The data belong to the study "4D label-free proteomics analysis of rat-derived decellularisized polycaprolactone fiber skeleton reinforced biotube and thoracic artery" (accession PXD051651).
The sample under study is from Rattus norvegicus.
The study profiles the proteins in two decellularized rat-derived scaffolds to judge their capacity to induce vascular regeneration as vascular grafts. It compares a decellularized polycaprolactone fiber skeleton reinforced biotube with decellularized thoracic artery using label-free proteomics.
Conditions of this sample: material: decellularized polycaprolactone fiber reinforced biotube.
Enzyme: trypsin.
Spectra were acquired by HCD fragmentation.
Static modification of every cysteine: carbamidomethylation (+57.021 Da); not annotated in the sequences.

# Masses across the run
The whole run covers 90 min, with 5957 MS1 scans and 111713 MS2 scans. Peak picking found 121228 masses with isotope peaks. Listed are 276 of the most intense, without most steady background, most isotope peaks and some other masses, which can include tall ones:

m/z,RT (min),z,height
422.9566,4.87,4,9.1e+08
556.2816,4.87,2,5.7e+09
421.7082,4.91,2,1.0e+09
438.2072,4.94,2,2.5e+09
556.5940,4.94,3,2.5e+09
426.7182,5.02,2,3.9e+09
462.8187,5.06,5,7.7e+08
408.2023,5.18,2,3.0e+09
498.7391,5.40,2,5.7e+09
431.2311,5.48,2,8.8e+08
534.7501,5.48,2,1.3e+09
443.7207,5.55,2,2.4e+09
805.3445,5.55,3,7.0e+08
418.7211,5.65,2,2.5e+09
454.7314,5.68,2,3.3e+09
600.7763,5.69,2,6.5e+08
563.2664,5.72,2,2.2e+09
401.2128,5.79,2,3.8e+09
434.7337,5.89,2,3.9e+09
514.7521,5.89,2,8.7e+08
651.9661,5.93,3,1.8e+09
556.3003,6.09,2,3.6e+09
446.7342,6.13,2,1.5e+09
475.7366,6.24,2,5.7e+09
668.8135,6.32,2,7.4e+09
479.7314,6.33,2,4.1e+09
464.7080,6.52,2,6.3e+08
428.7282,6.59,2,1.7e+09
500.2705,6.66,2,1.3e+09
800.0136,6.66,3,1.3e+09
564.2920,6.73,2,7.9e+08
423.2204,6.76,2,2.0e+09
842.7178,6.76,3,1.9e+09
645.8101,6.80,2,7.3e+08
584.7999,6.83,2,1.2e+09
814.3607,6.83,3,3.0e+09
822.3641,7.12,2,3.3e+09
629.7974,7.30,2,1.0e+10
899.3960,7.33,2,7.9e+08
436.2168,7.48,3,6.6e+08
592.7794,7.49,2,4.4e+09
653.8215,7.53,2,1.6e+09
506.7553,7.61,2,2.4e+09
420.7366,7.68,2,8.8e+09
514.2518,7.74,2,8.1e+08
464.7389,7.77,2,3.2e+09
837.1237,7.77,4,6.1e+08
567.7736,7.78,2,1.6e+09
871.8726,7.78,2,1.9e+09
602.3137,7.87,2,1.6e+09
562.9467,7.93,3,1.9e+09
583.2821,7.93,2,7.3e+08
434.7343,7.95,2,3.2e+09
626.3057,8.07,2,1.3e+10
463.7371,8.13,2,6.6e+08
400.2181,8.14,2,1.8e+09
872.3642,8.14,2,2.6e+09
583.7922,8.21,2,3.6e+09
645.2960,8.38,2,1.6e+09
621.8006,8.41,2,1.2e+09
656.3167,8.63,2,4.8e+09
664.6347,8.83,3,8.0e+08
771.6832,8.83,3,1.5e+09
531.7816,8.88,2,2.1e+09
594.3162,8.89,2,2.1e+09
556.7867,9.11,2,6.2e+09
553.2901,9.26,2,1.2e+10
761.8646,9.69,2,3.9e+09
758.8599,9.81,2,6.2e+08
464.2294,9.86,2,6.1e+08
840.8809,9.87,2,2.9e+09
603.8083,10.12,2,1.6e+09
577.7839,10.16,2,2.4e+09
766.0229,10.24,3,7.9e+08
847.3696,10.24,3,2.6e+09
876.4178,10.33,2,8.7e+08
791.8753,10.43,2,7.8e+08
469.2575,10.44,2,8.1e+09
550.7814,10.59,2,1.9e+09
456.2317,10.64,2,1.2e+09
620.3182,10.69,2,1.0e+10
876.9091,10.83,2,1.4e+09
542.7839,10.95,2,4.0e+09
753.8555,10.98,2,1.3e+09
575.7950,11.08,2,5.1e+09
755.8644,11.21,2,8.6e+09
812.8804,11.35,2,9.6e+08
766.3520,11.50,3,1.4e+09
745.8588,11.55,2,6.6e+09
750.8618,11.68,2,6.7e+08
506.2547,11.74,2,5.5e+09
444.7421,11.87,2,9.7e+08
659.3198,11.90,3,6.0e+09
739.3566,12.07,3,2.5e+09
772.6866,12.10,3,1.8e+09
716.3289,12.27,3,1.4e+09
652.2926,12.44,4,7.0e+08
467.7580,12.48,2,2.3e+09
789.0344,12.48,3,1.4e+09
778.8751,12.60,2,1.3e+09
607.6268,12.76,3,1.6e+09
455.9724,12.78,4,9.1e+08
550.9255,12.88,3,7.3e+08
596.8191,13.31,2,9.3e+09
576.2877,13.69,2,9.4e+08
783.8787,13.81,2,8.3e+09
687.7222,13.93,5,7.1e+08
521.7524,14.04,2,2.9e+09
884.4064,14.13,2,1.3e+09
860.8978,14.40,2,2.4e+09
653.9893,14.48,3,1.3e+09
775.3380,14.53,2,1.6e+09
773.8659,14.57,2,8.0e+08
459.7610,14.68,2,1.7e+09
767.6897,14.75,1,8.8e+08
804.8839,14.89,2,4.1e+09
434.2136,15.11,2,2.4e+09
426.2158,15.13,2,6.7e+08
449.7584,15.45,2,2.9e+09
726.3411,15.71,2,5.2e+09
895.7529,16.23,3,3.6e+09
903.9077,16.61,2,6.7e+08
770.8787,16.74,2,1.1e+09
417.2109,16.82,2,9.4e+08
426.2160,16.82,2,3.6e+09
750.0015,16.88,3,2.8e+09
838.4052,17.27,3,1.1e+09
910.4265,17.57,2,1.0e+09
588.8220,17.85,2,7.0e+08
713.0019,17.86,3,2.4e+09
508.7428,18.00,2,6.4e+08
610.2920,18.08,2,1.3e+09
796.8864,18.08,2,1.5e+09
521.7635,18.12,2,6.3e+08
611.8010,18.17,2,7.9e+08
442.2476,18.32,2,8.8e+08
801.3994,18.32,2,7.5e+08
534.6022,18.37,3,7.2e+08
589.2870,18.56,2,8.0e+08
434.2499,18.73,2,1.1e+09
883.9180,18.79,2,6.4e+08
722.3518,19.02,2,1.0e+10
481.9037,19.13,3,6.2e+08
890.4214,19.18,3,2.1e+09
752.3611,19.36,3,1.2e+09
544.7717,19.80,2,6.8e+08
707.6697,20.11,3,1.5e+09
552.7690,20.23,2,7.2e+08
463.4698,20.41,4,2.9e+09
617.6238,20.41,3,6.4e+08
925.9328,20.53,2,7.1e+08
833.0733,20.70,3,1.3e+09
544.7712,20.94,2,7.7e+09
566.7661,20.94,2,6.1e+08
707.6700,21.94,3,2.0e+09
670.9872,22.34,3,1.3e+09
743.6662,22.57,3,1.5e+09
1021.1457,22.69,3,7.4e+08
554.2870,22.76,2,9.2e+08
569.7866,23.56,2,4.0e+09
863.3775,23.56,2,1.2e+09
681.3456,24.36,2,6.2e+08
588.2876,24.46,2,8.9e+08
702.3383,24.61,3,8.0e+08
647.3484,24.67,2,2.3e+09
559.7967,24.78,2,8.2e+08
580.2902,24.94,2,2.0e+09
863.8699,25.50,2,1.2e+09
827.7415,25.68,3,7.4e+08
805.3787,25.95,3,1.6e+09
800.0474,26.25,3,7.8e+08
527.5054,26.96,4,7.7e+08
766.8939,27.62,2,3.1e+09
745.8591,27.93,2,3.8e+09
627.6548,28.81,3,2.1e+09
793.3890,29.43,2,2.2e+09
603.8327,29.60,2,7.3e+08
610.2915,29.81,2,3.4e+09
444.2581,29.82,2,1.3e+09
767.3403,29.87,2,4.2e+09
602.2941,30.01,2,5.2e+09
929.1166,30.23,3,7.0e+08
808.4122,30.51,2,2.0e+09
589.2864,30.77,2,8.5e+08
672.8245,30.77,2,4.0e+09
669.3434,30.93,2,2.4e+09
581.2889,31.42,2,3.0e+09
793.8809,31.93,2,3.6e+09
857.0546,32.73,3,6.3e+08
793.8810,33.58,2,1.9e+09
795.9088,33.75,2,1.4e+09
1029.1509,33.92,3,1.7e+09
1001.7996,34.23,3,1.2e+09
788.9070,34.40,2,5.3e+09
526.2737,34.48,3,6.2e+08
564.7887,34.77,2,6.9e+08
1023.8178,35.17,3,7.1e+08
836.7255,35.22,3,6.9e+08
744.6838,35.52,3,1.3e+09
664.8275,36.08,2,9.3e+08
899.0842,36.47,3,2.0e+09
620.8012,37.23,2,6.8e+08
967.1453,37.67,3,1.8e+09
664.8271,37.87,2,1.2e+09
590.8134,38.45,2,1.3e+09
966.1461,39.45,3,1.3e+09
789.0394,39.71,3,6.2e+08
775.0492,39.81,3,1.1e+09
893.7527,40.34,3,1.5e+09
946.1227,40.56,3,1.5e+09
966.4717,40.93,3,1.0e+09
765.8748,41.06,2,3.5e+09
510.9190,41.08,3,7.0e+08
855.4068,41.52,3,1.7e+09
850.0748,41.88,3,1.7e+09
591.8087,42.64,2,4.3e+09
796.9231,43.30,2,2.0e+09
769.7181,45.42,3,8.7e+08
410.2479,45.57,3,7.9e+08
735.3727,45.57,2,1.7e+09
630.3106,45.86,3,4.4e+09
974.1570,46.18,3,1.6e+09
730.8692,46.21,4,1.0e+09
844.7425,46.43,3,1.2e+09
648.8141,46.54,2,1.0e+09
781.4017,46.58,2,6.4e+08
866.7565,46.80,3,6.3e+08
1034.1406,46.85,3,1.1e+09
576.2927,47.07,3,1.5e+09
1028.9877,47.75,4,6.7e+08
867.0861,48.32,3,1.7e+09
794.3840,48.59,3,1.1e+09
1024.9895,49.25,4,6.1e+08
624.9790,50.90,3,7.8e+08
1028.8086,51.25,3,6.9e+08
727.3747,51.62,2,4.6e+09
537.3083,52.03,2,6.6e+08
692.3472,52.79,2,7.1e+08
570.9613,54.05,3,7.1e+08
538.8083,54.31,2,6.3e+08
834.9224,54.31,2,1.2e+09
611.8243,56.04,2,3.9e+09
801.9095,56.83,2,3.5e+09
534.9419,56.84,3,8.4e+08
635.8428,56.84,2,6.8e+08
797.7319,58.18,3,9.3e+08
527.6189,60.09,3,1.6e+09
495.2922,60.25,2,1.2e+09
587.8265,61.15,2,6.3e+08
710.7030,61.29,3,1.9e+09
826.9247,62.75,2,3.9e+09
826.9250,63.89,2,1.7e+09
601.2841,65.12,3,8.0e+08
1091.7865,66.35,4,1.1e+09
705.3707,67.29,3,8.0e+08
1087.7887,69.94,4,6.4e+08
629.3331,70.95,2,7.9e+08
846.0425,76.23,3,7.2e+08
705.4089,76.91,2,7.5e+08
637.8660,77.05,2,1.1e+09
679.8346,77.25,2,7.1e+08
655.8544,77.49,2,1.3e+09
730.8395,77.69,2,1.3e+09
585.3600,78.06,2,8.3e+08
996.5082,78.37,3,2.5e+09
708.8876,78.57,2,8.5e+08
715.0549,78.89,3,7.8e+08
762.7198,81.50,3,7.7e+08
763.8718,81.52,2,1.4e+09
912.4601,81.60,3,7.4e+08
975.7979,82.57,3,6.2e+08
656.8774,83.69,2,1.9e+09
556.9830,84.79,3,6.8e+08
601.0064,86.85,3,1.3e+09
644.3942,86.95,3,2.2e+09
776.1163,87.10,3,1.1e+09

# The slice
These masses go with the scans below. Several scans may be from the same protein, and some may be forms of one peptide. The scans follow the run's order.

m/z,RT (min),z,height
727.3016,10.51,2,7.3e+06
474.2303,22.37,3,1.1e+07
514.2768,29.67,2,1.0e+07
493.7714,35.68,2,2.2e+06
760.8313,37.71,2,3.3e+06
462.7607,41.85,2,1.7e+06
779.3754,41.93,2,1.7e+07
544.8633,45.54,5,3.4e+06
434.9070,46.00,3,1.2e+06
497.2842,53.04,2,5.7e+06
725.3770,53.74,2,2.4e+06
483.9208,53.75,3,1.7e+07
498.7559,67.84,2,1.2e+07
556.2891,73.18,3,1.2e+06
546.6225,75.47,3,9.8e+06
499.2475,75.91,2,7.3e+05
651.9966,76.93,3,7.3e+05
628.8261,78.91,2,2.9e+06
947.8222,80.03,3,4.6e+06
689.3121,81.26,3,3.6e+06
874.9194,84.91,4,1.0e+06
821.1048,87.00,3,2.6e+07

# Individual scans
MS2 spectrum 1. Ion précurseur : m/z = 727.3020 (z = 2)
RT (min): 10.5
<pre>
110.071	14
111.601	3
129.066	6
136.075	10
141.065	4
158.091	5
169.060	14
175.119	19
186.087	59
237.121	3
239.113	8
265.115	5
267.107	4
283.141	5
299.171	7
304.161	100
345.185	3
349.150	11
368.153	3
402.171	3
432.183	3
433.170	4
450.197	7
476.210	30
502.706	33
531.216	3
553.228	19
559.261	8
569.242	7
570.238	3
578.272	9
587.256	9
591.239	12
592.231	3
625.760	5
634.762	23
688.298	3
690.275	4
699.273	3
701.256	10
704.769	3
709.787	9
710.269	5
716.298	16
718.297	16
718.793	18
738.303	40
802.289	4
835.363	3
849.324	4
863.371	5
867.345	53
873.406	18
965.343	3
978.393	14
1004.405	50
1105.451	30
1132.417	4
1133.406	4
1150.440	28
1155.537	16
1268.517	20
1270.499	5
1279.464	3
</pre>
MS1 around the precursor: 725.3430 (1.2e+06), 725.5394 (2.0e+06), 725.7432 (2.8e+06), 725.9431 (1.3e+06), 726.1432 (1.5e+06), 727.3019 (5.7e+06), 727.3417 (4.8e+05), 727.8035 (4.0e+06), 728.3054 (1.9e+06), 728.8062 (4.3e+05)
Proposed peptide: GQYTHEFDGDER, confident
Annotated peaks:
y1: 175.119
y2: 304.161
y4: 476.210
y5: 591.239
y6: 738.303
y7: 867.345
y8: 1004.405
y8++: 502.706
y9: 1105.451
y9++: 553.228
y10: 1268.517
y10++: 634.762
b2: 186.087
b3: 349.150
b4: 450.197
b5: 587.256
b6: 716.298
b7: 863.371
b7++: 432.183
b8: 978.393
b10: 1150.440
y10-H2O++: 625.760
y11-NH3++: 690.275
b2-NH3: 169.060
b4-NH3: 433.170
b5-H2O: 569.242
b6-NH3: 699.273
b10-NH3: 1133.406
a2: 158.091
a5: 559.261
parent-H2O++: 718.297
parent-NH3++: 718.793
YT-CO internal: 237.121
TH internal: 239.113
YT internal: 265.115
HE internal: 267.107
THE internal: 368.153
YTHE internal: 531.216
imm. H: 110.071
imm. Y: 136.075

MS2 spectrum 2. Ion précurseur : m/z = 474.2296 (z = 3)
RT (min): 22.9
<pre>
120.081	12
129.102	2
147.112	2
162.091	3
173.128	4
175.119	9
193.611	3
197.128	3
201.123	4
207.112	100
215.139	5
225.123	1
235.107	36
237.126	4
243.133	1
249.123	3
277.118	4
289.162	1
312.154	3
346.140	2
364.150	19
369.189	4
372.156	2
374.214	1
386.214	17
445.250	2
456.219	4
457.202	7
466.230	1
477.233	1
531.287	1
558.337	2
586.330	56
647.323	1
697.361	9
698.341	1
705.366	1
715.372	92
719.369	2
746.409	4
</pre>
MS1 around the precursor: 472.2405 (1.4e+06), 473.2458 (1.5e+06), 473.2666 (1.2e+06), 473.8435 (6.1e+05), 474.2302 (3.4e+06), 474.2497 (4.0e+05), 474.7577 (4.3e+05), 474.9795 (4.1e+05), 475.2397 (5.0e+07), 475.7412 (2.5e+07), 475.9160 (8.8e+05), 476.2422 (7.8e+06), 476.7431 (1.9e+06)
Proposed peptide: none found

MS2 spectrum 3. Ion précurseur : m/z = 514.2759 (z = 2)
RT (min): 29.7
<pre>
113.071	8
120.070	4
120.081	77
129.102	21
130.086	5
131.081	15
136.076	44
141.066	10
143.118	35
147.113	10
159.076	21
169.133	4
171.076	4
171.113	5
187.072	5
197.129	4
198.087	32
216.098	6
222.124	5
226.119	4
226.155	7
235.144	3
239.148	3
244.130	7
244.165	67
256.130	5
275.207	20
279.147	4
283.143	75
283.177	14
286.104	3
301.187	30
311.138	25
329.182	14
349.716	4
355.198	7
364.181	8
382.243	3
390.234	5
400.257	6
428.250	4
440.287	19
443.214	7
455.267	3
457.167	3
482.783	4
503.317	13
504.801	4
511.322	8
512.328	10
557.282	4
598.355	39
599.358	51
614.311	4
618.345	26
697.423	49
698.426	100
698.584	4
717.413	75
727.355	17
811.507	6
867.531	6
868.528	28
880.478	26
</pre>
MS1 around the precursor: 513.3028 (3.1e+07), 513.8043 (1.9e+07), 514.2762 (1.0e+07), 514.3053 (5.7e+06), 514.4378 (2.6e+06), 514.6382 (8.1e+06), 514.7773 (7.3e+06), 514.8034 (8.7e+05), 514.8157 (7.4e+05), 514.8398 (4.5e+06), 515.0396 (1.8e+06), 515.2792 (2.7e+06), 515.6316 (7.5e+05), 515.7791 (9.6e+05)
Proposed peptide: FYVDLDKK, confident
Annotated peaks:
y1: 147.113
y2: 275.207
y3: 390.234
y4: 503.317
y5: 618.345
y6: 717.413
y7: 880.478
b2: 311.138
y1-H2O: 129.102
y1-NH3: 130.086
a2: 283.143
VDLD internal: 443.214
imm. F: 120.081
imm. Y: 136.076
Probably co-isolated: GTGIVSAPVPK (2+), giving b2 159.076, b3 216.098, y2 244.165, b4 329.182, b5 428.250, y4 440.287, y5 511.322, y6 598.355, y7 697.423, y9 867.531

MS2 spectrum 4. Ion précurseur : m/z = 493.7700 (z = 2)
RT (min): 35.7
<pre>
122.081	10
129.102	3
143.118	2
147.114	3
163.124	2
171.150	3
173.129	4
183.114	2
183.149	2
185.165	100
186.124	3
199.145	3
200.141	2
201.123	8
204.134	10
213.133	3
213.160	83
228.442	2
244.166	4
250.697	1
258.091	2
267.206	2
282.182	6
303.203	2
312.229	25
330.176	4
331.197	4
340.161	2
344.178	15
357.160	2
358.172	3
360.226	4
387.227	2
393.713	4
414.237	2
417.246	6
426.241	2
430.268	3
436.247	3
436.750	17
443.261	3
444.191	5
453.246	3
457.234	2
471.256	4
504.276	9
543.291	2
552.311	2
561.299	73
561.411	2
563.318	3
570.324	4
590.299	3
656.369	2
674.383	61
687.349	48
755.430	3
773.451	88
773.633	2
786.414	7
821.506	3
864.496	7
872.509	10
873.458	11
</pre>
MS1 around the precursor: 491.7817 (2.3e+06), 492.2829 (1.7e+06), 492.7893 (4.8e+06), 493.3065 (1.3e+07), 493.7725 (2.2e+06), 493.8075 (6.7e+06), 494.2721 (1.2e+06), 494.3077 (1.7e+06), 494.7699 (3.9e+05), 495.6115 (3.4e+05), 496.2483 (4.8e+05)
Proposed peptide: LSVPCVSPK, confident
Annotated peaks:
y1: 147.114
y2: 244.166
y3: 331.197
y4: 430.268
y5: 590.299
y6: 687.349
y6++: 344.178
y7: 786.414
y7++: 393.713
y8: 873.458
b2: 201.123
y1-H2O: 129.102
b2-H2O: 183.114
b3-H2O: 282.182
a2: 173.129

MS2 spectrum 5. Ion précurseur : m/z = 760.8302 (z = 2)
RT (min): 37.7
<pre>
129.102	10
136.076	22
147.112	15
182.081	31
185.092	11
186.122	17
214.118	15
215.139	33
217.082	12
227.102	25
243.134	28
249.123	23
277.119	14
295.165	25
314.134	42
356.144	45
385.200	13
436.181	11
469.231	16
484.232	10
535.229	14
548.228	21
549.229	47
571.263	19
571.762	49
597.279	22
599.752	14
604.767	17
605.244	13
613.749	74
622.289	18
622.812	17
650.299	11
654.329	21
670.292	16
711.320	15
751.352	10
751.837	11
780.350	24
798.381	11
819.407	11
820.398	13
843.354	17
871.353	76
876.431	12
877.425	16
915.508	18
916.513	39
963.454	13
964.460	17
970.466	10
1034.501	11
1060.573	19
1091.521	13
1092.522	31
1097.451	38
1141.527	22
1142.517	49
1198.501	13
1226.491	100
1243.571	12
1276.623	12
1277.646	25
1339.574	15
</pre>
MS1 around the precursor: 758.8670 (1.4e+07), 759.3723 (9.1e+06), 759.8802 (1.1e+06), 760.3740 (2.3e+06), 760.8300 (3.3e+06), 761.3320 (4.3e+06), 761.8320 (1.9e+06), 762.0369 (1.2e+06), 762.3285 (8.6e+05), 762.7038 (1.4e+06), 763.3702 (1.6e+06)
Proposed peptide: MPRPDNCPEELY, confident
Annotated peaks:
y1: 182.081
y2: 295.165
y5: 650.299
b3: 385.200
b5: 597.279
b6: 711.320
b7: 871.353
b7++: 436.181
b9: 1097.451
b9++: 549.229
b10: 1226.491
b10++: 613.749
b11: 1339.574
b11++: 670.292
a7: 843.354
a10: 1198.501
PEE internal: 356.144
PEEL internal: 469.231
imm. Y: 136.076

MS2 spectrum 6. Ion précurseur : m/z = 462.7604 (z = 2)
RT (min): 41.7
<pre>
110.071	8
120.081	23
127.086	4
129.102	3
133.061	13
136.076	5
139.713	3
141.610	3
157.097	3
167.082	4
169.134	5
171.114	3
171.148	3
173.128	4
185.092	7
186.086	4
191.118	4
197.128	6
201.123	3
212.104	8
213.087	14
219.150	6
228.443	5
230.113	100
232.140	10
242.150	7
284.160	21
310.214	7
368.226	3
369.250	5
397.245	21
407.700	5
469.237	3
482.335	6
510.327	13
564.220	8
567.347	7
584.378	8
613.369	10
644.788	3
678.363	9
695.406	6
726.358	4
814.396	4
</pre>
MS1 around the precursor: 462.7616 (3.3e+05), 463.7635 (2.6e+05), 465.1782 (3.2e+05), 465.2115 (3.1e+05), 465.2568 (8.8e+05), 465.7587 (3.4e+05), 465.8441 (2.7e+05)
Proposed peptide: SPVLLGQPN, confident
Annotated peaks:
y1: 133.061
y2: 230.113
b2: 185.092
b3: 284.160
b4: 397.245
b5: 510.327
b6: 567.347
b7: 695.406
y2-H2O: 212.104
y2-NH3: 213.087
b2-H2O: 167.082
a2: 157.097
a4: 369.250
a5: 482.335
PV-CO internal: 169.134
LG internal: 171.114
GQ internal: 186.086
PV internal: 197.128
PVL internal: 310.214

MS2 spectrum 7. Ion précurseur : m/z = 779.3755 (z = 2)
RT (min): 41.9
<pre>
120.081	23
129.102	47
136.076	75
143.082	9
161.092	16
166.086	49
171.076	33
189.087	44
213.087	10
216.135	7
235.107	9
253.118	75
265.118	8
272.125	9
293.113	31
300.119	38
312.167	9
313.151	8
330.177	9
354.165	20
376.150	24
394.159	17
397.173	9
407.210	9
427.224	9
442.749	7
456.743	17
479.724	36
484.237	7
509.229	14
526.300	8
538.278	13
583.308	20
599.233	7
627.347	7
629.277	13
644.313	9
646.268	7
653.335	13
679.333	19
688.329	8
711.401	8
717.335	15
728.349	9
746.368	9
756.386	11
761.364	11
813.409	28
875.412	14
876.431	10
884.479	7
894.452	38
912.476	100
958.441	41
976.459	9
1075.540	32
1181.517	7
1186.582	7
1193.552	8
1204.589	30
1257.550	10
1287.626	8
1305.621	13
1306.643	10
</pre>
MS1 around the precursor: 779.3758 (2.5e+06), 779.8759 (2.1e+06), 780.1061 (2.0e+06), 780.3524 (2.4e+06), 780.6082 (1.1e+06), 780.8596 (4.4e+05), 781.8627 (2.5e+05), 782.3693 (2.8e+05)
Proposed peptide: NSKPVTEGVYETSF, confident
Annotated peaks:
y1: 166.086
y2: 253.118
y3: 354.165
y5: 646.268
b3: 330.177
b4: 427.224
b5: 526.300
b6: 627.347
b7: 756.386
b8: 813.409
b8++: 407.210
b9: 912.476
b9++: 456.743
b10: 1075.540
b10++: 538.278
b11: 1204.589
b12: 1305.621
y2-H2O: 235.107
b3-H2O: 312.167
b3-NH3: 313.151
b9-H2O: 894.452
b11-H2O: 1186.582
b12-H2O: 1287.626
b12-H2O++: 644.313
b13-NH3++: 688.329
a9: 884.479
TS-CO internal: 161.092
TS-H2O internal: 171.076
TS internal: 189.087
SK internal: 216.135
YE-CO internal: 265.118
YE internal: 293.113
YET-H2O internal: 376.150
YET internal: 394.159
PVTEG internal: 484.237
PVTEGV internal: 583.308
imm. F: 120.081
imm. Y: 136.076

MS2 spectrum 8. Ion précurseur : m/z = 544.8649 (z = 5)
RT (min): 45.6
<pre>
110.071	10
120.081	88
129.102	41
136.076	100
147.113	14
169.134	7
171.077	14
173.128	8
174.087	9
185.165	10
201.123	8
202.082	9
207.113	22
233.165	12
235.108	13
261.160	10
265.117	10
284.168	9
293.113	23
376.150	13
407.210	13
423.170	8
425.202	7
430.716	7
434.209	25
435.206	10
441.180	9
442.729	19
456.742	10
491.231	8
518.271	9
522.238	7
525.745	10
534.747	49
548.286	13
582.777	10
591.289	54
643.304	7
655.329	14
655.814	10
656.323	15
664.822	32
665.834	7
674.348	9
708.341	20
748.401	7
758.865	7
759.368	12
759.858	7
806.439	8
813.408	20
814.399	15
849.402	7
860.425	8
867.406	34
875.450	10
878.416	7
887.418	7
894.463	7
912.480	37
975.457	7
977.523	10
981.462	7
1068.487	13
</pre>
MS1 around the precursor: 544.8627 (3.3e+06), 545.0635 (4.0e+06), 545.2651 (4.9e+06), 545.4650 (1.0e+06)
Relative to scan 7, the neutral mass is about 1162.55 Da heavier. The peaks in common include scan 7's b8, b8++, b9 and b9++.
Proposed peptide: NSKPVTEGVYETSFLSNPDHSFHK, confident
Annotated peaks:
y1: 147.113
y2: 284.168
y4: 518.271
y5: 655.329
y7: 867.406
y7++: 434.209
y8: 981.462
y8++: 491.231
y9: 1068.487
y9++: 534.747
y10++: 591.289
y11++: 664.822
y12++: 708.341
y13++: 758.865
b2: 202.082
b8: 813.408
b8++: 407.210
b9: 912.480
b9++: 456.742
y1-H2O: 129.102
y7-H2O: 849.402
y7-H2O++: 425.202
y9-H2O++: 525.745
y10-NH3++: 582.777
y11-H2O++: 655.814
b9-H2O: 894.463
a2: 174.087
VT-CO internal: 173.128
VT internal: 201.123
SF-CO internal: 207.113
FL-CO internal: 233.165
SF internal: 235.108
FL internal: 261.160
YE-CO internal: 265.117
YE internal: 293.113
imm. H: 110.071
imm. F: 120.081
imm. Y: 136.076
y13++ M+1: 759.368

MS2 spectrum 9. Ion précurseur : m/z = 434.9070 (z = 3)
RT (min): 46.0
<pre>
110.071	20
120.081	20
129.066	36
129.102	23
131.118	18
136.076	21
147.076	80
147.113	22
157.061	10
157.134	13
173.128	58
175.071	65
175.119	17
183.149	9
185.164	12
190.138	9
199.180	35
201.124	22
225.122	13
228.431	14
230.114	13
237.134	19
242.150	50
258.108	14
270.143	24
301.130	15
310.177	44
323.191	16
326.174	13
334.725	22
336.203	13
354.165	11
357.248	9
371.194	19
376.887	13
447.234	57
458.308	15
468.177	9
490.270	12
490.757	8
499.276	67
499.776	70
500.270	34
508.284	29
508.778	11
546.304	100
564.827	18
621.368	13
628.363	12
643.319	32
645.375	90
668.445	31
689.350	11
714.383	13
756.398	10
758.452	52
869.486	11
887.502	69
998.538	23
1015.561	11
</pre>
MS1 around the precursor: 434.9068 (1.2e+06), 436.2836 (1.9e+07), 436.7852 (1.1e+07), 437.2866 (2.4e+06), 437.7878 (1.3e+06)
Proposed peptide: SSLQELVVHYK, confident
Annotated peaks:
y1: 147.113
y2: 310.177
y3: 447.234
y4: 546.304
y5: 645.375
y5++: 323.191
y6: 758.452
y7: 887.502
y8: 1015.561
y8++: 508.284
y9++: 564.827
y9+++: 376.887
b2: 175.071
y1-H2O: 129.102
y7-H2O: 869.486
y8-NH3: 998.538
y8-H2O++: 499.276
y8-NH3++: 499.776
b2-H2O: 157.061
b3-H2O: 270.143
a2: 147.076
SL-CO internal: 173.128
SL internal: 201.124
QE-CO internal: 230.114
VH internal: 237.134
LQ internal: 242.150
QE internal: 258.108
HY internal: 301.130
VVH internal: 336.203
LQE internal: 371.194
imm. H: 110.071
imm. Y: 136.076

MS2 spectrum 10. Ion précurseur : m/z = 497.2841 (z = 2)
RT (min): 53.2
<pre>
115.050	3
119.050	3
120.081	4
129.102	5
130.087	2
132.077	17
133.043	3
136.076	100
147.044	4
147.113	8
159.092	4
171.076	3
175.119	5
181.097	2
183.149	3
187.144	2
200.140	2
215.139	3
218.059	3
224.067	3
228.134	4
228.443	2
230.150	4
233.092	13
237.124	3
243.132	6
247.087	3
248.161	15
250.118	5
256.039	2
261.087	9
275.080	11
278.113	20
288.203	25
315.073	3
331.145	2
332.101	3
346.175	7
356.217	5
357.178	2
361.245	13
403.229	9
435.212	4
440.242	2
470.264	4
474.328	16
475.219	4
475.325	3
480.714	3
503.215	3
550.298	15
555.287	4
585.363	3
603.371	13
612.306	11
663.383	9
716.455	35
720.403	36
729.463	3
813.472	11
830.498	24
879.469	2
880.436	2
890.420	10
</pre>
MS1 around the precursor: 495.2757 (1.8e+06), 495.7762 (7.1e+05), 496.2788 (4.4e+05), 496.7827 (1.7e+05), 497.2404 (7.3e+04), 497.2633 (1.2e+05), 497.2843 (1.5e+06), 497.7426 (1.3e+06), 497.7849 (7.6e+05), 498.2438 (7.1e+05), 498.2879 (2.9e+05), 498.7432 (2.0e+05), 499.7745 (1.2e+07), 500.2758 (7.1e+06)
Proposed peptide: YNLEILTK, confident
Annotated peaks:
y1: 147.113
y2: 248.161
y3: 361.245
y4: 474.328
y5: 603.371
y6: 716.455
y7: 830.498
b2: 278.113
y1-H2O: 129.102
y1-NH3: 130.087
y2-H2O: 230.150
y5-H2O: 585.363
y7-NH3: 813.472
b2-NH3: 261.087
b4-NH3: 503.215
a2: 250.118
LT-CO internal: 187.144
NL-CO internal: 200.140
LT internal: 215.139
NL internal: 228.134
LE internal: 243.132
LEI internal: 356.217
NLE internal: 357.178
NLEI internal: 470.264
imm. Y: 136.076
Probably co-isolated: NCGLFDLR (2+), giving y1 175.119, b2 275.080, y2 288.203, b3 332.101, y3 403.229, y4 550.298, y5 663.383, y6 720.403, y7 880.436

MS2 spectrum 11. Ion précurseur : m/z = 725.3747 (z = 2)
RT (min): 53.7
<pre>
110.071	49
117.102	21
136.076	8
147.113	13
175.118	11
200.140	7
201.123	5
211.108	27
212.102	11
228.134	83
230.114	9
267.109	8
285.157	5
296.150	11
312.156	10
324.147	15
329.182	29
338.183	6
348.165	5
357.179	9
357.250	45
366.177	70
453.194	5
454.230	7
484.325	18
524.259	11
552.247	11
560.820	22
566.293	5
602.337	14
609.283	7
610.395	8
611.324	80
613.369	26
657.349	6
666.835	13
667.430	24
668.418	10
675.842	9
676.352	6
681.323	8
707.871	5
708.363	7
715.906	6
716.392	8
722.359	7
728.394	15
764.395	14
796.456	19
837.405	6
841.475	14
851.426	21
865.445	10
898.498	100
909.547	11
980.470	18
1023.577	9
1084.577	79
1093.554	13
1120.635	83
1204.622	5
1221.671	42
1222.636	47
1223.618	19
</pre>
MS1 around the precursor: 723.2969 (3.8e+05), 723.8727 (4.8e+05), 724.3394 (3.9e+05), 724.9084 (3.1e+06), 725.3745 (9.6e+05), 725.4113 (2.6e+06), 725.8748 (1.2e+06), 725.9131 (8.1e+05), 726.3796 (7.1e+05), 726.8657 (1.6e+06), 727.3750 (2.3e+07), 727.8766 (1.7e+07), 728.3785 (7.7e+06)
Proposed peptide: VEHWGLDEPVLR, confident
Annotated peaks:
y1: 175.118
y4: 484.325
y5: 613.369
y6: 728.394
y7: 841.475
y8: 898.498
y9: 1084.577
y10++: 611.324
y11++: 675.842
b3: 366.177
b4: 552.247
b5: 609.283
b6: 722.359
y10-NH3: 1204.622
y11-H2O++: 666.835
b2-H2O: 211.108
b3-H2O: 348.165
a2: 201.123
a3: 338.183
a4: 524.259
EH internal: 267.109
HW-CO internal: 296.150
HW internal: 324.147
imm. H: 110.071

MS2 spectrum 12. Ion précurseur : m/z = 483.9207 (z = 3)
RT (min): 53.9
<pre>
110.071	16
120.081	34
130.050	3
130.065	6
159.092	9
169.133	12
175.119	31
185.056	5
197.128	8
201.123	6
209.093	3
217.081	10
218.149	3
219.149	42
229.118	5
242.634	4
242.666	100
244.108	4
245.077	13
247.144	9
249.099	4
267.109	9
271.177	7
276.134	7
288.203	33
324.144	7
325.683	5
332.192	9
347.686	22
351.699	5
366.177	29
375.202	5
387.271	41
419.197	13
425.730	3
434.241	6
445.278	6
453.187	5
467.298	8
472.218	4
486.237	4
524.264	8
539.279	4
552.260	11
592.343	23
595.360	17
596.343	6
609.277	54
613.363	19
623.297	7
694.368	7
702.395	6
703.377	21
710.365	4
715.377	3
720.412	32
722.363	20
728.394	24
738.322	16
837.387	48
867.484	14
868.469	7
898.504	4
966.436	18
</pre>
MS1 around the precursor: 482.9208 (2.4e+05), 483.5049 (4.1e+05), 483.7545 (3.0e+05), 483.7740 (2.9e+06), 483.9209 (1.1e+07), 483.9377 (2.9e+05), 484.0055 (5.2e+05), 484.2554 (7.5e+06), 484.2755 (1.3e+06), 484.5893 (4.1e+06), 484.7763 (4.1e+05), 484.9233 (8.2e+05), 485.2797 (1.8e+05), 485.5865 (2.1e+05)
Same neutral mass as scan 11, in a different charge state and at about the same time. The peaks in common include scan 11's b3, b4, b5, b6, y1, y5, y6 and y8.
Proposed peptide: VEHWGLDEPVLR, confident
Annotated peaks:
y1: 175.119
y2: 288.203
y3: 387.271
y4++: 242.666
y5: 613.363
y6: 728.394
y8: 898.504
b2: 229.118
b3: 366.177
b4: 552.260
b5: 609.277
b6: 722.363
b7: 837.387
b7++: 419.197
b8: 966.436
y2-NH3: 271.177
y4-NH3: 467.298
y5-H2O: 595.360
y5-NH3: 596.343
a2: 201.123
a4: 524.264
a6: 694.368
PV-CO internal: 169.133
PV internal: 197.128
DE-CO internal: 217.081
WG internal: 244.108
DE internal: 245.077
EH-H2O internal: 249.099
EH internal: 267.109
HW internal: 324.144
EHW internal: 453.187
WGLD internal: 472.218
imm. H: 110.071
imm. W: 159.092
Probably co-isolated: VFQFLNAK (2+), giving y2 218.149, b2 247.144, y3 332.192, b3 375.202, y4 445.278, y5 592.343

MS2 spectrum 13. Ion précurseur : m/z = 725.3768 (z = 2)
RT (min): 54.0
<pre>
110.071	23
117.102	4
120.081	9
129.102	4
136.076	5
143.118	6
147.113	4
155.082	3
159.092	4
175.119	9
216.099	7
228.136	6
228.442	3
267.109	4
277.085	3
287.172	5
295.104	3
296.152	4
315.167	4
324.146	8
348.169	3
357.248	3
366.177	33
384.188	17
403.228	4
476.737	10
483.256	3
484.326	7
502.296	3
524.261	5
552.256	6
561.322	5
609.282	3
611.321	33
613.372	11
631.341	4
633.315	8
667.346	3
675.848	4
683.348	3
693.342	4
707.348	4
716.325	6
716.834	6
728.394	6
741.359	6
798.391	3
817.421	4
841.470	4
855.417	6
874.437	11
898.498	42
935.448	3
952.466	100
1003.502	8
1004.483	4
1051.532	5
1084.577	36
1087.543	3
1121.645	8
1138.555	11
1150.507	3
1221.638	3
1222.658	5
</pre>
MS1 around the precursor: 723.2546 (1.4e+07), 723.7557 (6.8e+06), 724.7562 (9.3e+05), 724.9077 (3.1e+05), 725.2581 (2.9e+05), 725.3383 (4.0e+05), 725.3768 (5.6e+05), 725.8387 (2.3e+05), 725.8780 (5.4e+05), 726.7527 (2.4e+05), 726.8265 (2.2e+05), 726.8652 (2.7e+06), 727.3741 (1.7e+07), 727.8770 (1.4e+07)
Same neutral mass as scan 12, at another charge and at about the same time. Shared peaks include that scan's b3, b4, b5, y1, y5, y6 and y8.
Proposed peptide: VEHWGLDEPVLR, confident
Annotated peaks:
y1: 175.119
y4: 484.326
y5: 613.372
y6: 728.394
y7: 841.470
y8: 898.498
y9: 1084.577
y10: 1221.638
y10++: 611.321
y11++: 675.848
b3: 366.177
b4: 552.256
b5: 609.282
b3-H2O: 348.169
a4: 524.261
imm. H: 110.071
imm. W: 159.092

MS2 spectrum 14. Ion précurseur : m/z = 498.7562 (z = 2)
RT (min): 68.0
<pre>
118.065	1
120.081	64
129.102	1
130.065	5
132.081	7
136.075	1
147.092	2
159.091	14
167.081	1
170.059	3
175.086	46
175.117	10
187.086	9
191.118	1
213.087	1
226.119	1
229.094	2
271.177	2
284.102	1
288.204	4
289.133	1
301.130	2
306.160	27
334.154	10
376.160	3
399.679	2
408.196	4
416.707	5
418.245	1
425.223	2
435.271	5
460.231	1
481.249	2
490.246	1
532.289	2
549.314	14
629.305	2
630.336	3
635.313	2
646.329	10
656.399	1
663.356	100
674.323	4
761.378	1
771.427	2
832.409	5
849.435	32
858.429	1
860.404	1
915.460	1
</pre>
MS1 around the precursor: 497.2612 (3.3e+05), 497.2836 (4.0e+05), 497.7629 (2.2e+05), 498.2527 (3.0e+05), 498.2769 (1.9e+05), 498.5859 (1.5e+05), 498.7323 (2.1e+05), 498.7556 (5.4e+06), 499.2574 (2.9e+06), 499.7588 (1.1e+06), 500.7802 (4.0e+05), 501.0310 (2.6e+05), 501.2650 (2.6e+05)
Proposed peptide: FWNNFLR, confident
Annotated peaks:
y1: 175.117
y2: 288.204
y3: 435.271
y4: 549.314
y5: 663.356
y6: 849.435
y6++: 425.223
b2: 334.154
y2-NH3: 271.177
y3-NH3: 418.245
y4-NH3: 532.289
y5-NH3: 646.329
y6-NH3: 832.409
y6-NH3++: 416.707
a2: 306.160
parent-NH3++: 490.246
NN internal: 229.094
WN internal: 301.130
NNF internal: 376.160
imm. F: 120.081
imm. W: 159.091

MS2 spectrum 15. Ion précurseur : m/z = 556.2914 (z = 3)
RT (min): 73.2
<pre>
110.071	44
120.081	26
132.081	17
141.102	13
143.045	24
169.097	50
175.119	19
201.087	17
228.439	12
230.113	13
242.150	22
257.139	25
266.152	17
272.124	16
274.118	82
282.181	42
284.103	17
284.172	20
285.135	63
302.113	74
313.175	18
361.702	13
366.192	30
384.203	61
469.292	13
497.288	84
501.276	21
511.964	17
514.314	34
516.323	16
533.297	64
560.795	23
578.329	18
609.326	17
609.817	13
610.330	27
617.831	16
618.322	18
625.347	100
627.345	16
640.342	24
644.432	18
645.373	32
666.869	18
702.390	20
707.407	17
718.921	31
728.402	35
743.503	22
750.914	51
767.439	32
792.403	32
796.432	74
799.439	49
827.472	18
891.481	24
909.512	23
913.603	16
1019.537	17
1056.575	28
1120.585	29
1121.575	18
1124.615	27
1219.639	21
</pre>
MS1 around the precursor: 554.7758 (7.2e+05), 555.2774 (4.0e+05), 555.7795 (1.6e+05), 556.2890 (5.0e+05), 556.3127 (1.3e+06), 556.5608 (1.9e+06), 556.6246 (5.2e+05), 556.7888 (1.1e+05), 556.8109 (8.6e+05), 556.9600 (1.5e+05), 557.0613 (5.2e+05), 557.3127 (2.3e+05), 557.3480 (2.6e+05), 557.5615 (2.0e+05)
Proposed peptide: DWIQNTLGVNLEHK, probable
Annotated peaks:
y2: 284.172
y5: 640.342
y7: 796.432
y8: 909.512
y10: 1124.615
b2: 302.113
y6-NH3++: 361.702
y11-H2O++: 617.831
y11-NH3++: 618.322
b2-H2O: 284.103
a2: 274.118
imm. H: 110.071
Probably co-isolated: HFVLQPPAIVTQVM[Oxidation]EVNKR (4+), giving y1 175.119, b2 285.135, b3 384.203, b4 497.288, y4 516.323, b5 625.347, y6 792.403, y8 1019.537, y9 1120.585

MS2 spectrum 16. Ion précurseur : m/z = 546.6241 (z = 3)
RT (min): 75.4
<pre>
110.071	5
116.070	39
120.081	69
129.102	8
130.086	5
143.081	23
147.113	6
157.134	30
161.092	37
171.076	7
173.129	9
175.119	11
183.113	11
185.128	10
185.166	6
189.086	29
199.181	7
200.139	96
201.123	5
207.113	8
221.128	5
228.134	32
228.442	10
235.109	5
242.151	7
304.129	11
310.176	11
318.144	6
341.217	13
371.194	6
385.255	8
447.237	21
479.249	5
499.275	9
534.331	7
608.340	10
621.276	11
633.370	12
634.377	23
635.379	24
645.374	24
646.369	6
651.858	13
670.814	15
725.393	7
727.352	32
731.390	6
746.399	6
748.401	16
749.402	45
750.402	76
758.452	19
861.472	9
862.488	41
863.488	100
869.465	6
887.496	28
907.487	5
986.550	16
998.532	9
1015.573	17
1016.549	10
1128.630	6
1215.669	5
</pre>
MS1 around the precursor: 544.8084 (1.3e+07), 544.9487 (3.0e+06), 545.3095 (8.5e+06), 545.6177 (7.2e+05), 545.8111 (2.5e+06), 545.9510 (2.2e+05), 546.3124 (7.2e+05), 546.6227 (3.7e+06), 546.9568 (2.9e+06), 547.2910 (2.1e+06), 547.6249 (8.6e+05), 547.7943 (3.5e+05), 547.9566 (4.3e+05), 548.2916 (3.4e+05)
Compared with scan 9, this peptide measures about 335.15 Da heavier. Recurring here: that scan's y1, y2, y3, y5, y6, y7 and y8.
Proposed peptide: STFSSLQELVVHYK, confident
Annotated peaks:
y1: 147.113
y2: 310.176
y3: 447.237
y5: 645.374
y6: 758.452
y7: 887.496
y8: 1015.573
y9: 1128.630
y10: 1215.669
y10++: 608.340
y11++: 651.858
y12++: 725.393
b2: 189.086
y1-H2O: 129.102
y1-NH3: 130.086
y8-NH3: 998.532
y8-H2O++: 499.275
b2-H2O: 171.076
b3-H2O: 318.144
a2: 161.092
LQE internal: 371.194
imm. H: 110.071
imm. F: 120.081

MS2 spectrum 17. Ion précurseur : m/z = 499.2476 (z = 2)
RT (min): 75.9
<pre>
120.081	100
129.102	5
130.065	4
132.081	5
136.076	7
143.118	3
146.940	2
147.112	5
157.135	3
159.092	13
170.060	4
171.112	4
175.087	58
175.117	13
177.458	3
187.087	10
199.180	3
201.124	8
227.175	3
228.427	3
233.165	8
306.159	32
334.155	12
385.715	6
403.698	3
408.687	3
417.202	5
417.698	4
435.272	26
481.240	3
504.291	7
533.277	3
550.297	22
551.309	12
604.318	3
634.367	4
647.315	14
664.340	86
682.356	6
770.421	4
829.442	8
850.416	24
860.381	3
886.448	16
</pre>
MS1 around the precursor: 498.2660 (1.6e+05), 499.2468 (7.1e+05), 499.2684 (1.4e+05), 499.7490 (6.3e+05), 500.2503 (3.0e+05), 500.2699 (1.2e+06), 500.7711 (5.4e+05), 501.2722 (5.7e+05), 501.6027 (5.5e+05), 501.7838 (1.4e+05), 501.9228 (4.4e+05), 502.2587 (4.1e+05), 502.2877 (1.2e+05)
Compared with scan 14, the neutral mass is about 0.98 Da heavier. Recurring here: scan 14's b2, y1 and y3. Shifted by that mass: that scan's y4 to 550.297, y5 to 664.340, y6 to 850.416.
Proposed peptide: FWNN[Deamidated]FLR, confident
Annotated peaks:
y1: 175.117
y3: 435.272
y4: 550.297
y5: 664.340
y6: 850.416
b2: 334.155
y4-NH3: 533.277
y5-NH3: 647.315
y6-NH3++: 417.202
a2: 306.159
imm. F: 120.081
imm. W: 159.092

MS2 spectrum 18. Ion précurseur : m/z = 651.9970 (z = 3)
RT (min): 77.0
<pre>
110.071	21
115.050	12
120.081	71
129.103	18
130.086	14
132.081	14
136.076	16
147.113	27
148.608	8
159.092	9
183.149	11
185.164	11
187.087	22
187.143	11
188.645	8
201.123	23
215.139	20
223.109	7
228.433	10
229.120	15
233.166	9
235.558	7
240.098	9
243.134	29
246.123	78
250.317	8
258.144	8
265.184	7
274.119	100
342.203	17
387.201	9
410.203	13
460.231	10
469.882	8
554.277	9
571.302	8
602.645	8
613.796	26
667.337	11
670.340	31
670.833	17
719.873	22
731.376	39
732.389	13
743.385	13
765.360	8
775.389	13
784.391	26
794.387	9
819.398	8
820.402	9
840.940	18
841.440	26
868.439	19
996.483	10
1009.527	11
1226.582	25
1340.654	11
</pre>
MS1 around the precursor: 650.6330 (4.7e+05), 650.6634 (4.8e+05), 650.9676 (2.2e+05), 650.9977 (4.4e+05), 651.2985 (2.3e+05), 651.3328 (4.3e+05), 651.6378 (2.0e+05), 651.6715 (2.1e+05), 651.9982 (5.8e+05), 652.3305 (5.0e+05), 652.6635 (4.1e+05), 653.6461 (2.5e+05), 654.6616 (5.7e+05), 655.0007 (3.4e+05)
Proposed peptide: SWIEVITEQHPDMLQK, confident
Annotated peaks:
y1: 147.113
y6: 731.376
y7: 868.439
y8: 996.483
y10: 1226.582
y10++: 613.796
y11++: 670.340
y12++: 719.873
y13++: 784.391
y14++: 840.940
b2: 274.119
b3: 387.201
y1-H2O: 129.103
y1-NH3: 130.086
y2-NH3: 258.144
y13-H2O++: 775.389
a2: 246.123
IT-CO internal: 187.143
EV-CO internal: 201.123
IT internal: 215.139
EV internal: 229.120
IE internal: 243.134
IEV internal: 342.203
imm. H: 110.071
imm. W: 159.092
y14++ M+1: 841.440

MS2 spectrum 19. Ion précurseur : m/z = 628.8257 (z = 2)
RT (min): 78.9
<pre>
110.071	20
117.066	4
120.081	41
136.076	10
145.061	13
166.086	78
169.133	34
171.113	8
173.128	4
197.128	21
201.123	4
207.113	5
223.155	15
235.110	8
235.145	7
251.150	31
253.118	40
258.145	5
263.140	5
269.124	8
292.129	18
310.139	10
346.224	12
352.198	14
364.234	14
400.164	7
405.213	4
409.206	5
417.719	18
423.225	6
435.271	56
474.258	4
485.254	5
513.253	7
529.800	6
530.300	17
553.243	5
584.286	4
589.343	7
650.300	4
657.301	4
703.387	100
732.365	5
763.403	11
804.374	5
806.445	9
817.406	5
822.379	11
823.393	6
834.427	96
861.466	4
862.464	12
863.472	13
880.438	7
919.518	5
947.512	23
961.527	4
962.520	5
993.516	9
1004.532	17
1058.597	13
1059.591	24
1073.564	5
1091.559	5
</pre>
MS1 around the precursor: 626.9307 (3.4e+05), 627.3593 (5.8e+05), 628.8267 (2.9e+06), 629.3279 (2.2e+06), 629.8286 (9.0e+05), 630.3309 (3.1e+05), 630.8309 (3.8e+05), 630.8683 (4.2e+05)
Proposed peptide: HLLAPGNMLGSF, confident
Annotated peaks:
y1: 166.086
y2: 253.118
y3: 310.139
y4: 423.225
y8: 822.379
b2: 251.150
b3: 364.234
b4: 435.271
b6: 589.343
b7: 703.387
b7++: 352.198
b8: 834.427
b8++: 417.719
b9: 947.512
b9++: 474.258
b10: 1004.532
b11: 1091.559
y2-H2O: 235.110
y3-H2O: 292.129
y4-H2O: 405.213
y6-H2O: 650.300
y8-H2O: 804.374
b3-H2O: 346.224
b8-NH3: 817.406
b8-NH3++: 409.206
b11-H2O: 1073.564
a2: 223.155
a9: 919.518
GS-CO internal: 117.066
GS internal: 145.061
LG internal: 171.113
LGS internal: 258.145
PGN internal: 269.124
PGNM internal: 400.164
imm. H: 110.071
imm. F: 120.081

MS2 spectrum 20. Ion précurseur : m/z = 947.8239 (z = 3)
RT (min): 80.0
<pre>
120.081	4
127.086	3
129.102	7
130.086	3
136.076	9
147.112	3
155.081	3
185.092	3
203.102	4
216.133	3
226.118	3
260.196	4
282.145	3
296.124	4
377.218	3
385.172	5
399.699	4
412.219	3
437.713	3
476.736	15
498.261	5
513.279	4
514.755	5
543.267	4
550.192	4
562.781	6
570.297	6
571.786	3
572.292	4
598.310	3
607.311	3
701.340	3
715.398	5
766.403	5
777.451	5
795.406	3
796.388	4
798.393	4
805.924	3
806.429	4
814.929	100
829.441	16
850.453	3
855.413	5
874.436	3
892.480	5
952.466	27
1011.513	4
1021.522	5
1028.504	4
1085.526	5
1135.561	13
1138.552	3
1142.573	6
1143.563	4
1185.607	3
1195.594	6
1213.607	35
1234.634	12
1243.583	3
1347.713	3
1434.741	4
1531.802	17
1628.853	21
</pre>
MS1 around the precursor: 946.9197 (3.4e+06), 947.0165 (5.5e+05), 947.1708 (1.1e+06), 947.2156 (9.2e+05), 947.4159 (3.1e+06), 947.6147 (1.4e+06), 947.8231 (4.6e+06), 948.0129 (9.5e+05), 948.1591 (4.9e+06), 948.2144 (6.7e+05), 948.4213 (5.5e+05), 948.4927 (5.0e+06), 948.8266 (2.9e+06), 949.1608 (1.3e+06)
Proposed peptide: TTSKPSINPSEAPPSIVNEDFLQELK, confident
Annotated peaks:
y1: 147.112
y2: 260.196
y6: 777.451
y7: 892.480
y8: 1021.522
y9: 1135.561
y10: 1234.634
y11: 1347.713
y12: 1434.741
y13: 1531.802
y13++: 766.403
y14: 1628.853
y14++: 814.929
y15++: 850.453
b2: 203.102
b7: 715.398
b8: 829.441
b11: 1142.573
b11++: 571.786
b12: 1213.607
b12++: 607.311
y1-H2O: 129.102
y1-NH3: 130.086
y14-H2O++: 805.924
b2-H2O: 185.092
b5-NH3: 498.261
b11-H2O++: 562.781
b12-H2O: 1195.594
b16-H2O++: 795.406
a12: 1185.607
SK internal: 216.133
PPS internal: 282.145
PSEA internal: 385.172
PSIN internal: 412.219
imm. F: 120.081
b11++ M+1: 572.292
y14-H2O++ M+1: 806.429

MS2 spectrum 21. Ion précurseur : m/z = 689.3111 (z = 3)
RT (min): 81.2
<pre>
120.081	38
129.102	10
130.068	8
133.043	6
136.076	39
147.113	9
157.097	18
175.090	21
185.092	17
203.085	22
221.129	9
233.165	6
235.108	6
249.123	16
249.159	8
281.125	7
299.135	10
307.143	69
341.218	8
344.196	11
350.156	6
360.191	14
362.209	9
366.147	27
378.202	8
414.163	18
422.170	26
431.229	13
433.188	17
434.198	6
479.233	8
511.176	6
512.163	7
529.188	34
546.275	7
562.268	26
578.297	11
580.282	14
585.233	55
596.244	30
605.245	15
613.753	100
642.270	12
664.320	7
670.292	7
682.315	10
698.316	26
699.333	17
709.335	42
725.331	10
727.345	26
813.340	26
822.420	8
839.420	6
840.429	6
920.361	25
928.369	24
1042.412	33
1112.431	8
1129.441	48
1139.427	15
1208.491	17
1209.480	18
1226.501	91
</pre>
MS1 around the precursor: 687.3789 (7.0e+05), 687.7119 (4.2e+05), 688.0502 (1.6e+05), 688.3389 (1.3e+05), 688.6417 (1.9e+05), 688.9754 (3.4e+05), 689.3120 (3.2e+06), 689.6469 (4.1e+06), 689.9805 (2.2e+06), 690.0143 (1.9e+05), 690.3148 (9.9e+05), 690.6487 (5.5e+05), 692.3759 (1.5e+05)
Proposed peptide: MAYLTFIPSNDDIYDCK, confident
Annotated peaks:
y1: 147.113
y2: 307.143
y3: 422.170
y4: 585.233
y5: 698.316
y6: 813.340
y7: 928.369
y8: 1042.412
y9: 1129.441
y10: 1226.501
y10++: 613.753
y11++: 670.292
b2: 203.085
b3: 366.147
b4: 479.233
b5: 580.282
b6: 727.345
b7: 840.429
y1-H2O: 129.102
y9-NH3: 1112.431
y10-H2O: 1208.491
y10-NH3: 1209.480
y10-NH3++: 605.245
b5-H2O: 562.268
b6-H2O: 709.335
b7-H2O: 822.420
a2: 175.090
PS-CO internal: 157.097
PS internal: 185.092
TF-CO internal: 221.129
AY internal: 235.108
TF internal: 249.123
PSN-H2O internal: 281.125
PSN internal: 299.135
LTF-H2O internal: 344.196
YLT-H2O internal: 360.191
LTF internal: 362.209
YLT internal: 378.202
PSND internal: 414.163
PSNDD internal: 529.188
PSNDDI internal: 642.270
imm. F: 120.081
imm. C(cam): 133.043
imm. Y: 136.076

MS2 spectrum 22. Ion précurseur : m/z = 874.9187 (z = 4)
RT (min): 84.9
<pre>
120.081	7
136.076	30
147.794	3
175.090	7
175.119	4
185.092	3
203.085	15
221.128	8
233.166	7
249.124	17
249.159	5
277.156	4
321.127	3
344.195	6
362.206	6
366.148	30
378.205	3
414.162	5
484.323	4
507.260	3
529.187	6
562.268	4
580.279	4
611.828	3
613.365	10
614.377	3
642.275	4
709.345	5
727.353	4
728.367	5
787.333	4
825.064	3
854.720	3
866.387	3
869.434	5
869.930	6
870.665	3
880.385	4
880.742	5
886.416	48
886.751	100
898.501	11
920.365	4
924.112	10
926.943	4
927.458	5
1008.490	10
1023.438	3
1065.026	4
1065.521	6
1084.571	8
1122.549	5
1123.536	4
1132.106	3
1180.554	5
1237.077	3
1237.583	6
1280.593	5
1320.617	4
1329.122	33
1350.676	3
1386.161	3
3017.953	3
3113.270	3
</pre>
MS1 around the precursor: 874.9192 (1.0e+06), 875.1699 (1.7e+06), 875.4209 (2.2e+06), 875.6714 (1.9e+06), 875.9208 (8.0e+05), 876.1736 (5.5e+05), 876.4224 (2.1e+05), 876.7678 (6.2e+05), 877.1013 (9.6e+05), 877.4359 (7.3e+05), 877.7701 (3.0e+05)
Compared with scan 21, the neutral mass is about 1430.73 Da heavier. Shared peaks include scan 21's b2, b3, b5 and b6. Shifted by that mass, divided by the ion's charge: scan 21's y10++ to 1329.122 (y22++ here).
Proposed peptide: MAYLTFIPSNDDIYDCKVEHWGLDEPVLR, confident
Annotated peaks:
y1: 175.119
y4: 484.323
y5: 613.365
y8: 898.501
y9: 1084.571
y11: 1350.676
y14++: 869.434
y15++: 926.943
y16++: 1008.490
y17++: 1065.026
y18++: 1122.549
y20++: 1237.077
y20+++: 825.064
y21++: 1280.593
y22++: 1329.122
y22+++: 886.416
y23+++: 924.112
b2: 203.085
b3: 366.148
b5: 580.279
b6: 727.353
y22-NH3++: 1320.617
b5-H2O: 562.268
b6-H2O: 709.345
a2: 175.090
parent-NH3++++: 870.665
PS internal: 185.092
TF-CO internal: 221.128
TF internal: 249.124
YL-CO internal: 249.159
YL internal: 277.156
LTF-H2O internal: 344.195
LTF internal: 362.206
YLT internal: 378.205
PSND internal: 414.162
PSNDD internal: 529.187
PSNDDI internal: 642.275
imm. F: 120.081
imm. Y: 136.076
y14++ M+1: 869.930
y22+++ M+1: 886.751
y17++ M+1: 1065.521
y20++ M+1: 1237.583

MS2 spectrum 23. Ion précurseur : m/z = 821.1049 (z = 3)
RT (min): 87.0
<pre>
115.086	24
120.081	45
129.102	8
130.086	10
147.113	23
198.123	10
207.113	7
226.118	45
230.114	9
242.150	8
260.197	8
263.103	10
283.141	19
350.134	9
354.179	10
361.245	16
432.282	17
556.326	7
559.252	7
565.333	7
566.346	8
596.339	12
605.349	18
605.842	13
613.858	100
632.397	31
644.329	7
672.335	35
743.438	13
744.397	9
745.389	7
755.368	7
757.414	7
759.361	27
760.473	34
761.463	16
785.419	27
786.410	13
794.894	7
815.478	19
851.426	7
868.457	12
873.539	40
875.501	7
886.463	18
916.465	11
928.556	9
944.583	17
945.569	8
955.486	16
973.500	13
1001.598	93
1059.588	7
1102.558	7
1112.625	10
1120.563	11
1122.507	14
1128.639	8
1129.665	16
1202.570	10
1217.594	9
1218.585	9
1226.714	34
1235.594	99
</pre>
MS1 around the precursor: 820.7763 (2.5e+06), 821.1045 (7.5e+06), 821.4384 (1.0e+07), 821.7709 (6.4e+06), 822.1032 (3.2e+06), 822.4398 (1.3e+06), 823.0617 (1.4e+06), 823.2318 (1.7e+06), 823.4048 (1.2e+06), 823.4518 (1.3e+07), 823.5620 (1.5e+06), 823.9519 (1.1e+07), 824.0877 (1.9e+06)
Proposed peptide: IPEFGQLTSFDPQGALQSIATIK, probable
Annotated peaks:
y1: 147.113
y2: 260.197
y3: 361.245
y4: 432.282
y6: 632.397
y8: 873.539
y9: 944.583
y10: 1001.598
y11: 1129.665
y11++: 565.333
y12: 1226.714
y12++: 613.858
b6: 672.335
b7: 785.419
b8: 886.463
b9: 973.500
b10: 1120.563
b11: 1235.594
y1-H2O: 129.102
y1-NH3: 130.086
y11-NH3: 1112.625
y11-H2O++: 556.326
y12-NH3++: 605.349
b8-H2O: 868.457
b9-H2O: 955.486
b10-H2O: 1102.558
b11-H2O: 1217.594
PQ-CO internal: 198.123
PQ internal: 226.118
QL internal: 242.150
FD internal: 263.103
PQG internal: 283.141
SFD internal: 350.134
PQGA internal: 354.179
PEFGQ internal: 559.252
imm. F: 120.081

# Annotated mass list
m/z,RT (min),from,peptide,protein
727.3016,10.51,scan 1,GQYTHEFDGDER,RT1-Bu alpha
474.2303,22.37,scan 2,unlabelled,-
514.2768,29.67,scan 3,FYVDLDKK,RT1-Bu alpha
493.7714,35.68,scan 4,LSVPCVSPK,Hck
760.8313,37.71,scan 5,MPRPDNCPEELY,Hck
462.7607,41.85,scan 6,SPVLLGQPN,RT1-Bu alpha
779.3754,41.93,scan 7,NSKPVTEGVYETSF,RT1-Bu alpha
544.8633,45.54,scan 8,NSKPVTEGVYETSFLSNPDHSFHK,RT1-Bu alpha
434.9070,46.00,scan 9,SSLQELVVHYK,Hck
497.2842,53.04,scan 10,YNLEILTK,RT1-Bu alpha
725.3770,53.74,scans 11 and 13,VEHWGLDEPVLR,RT1-Bu alpha
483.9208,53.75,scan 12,VEHWGLDEPVLR,RT1-Bu alpha
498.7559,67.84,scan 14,FWNNFLR,Ndufb6
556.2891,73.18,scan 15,DWIQNTLGVNLEHK,Agps
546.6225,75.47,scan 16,STFSSLQELVVHYK,Hck
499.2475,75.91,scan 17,FWNN[Deamidated]FLR,Ndufb6
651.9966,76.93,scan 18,SWIEVITEQHPDMLQK,Cpb2
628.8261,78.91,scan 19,HLLAPGNMLGSF,Hck
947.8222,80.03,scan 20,TTSKPSINPSEAPPSIVNEDFLQELK,Agps
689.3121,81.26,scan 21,MAYLTFIPSNDDIYDCK,RT1-Bu alpha
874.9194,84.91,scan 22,MAYLTFIPSNDDIYDCKVEHWGLDEPVLR,RT1-Bu alpha
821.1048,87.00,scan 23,IPEFGQLTSFDPQGALQSIATIK,RT1-Bu alpha

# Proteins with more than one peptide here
- Scans 1, 3, 6, 7, 8, 10, 11, 12, 13, 21, 22 and 23: 10 peptides of MHC class II antigen (RT1-Bu alpha, Q70RH9). These scans cover residues 43-62, 68-98, 118-126 and 147-199 of its 252 residues.
- Scans 4, 5, 9, 16 and 19: 5 peptides of Tyrosine-protein kinase HCK (Hck, P50545). These scans cover residues 155-166, 212-225, 235-243 and 474-485 of its 524 residues.
- Scans 15 and 20: 2 peptides of Alkyldihydroxyacetonephosphate synthase, peroxisomal (Agps, Q9EQR2). These scans cover residues 116-155 of its 644 residues.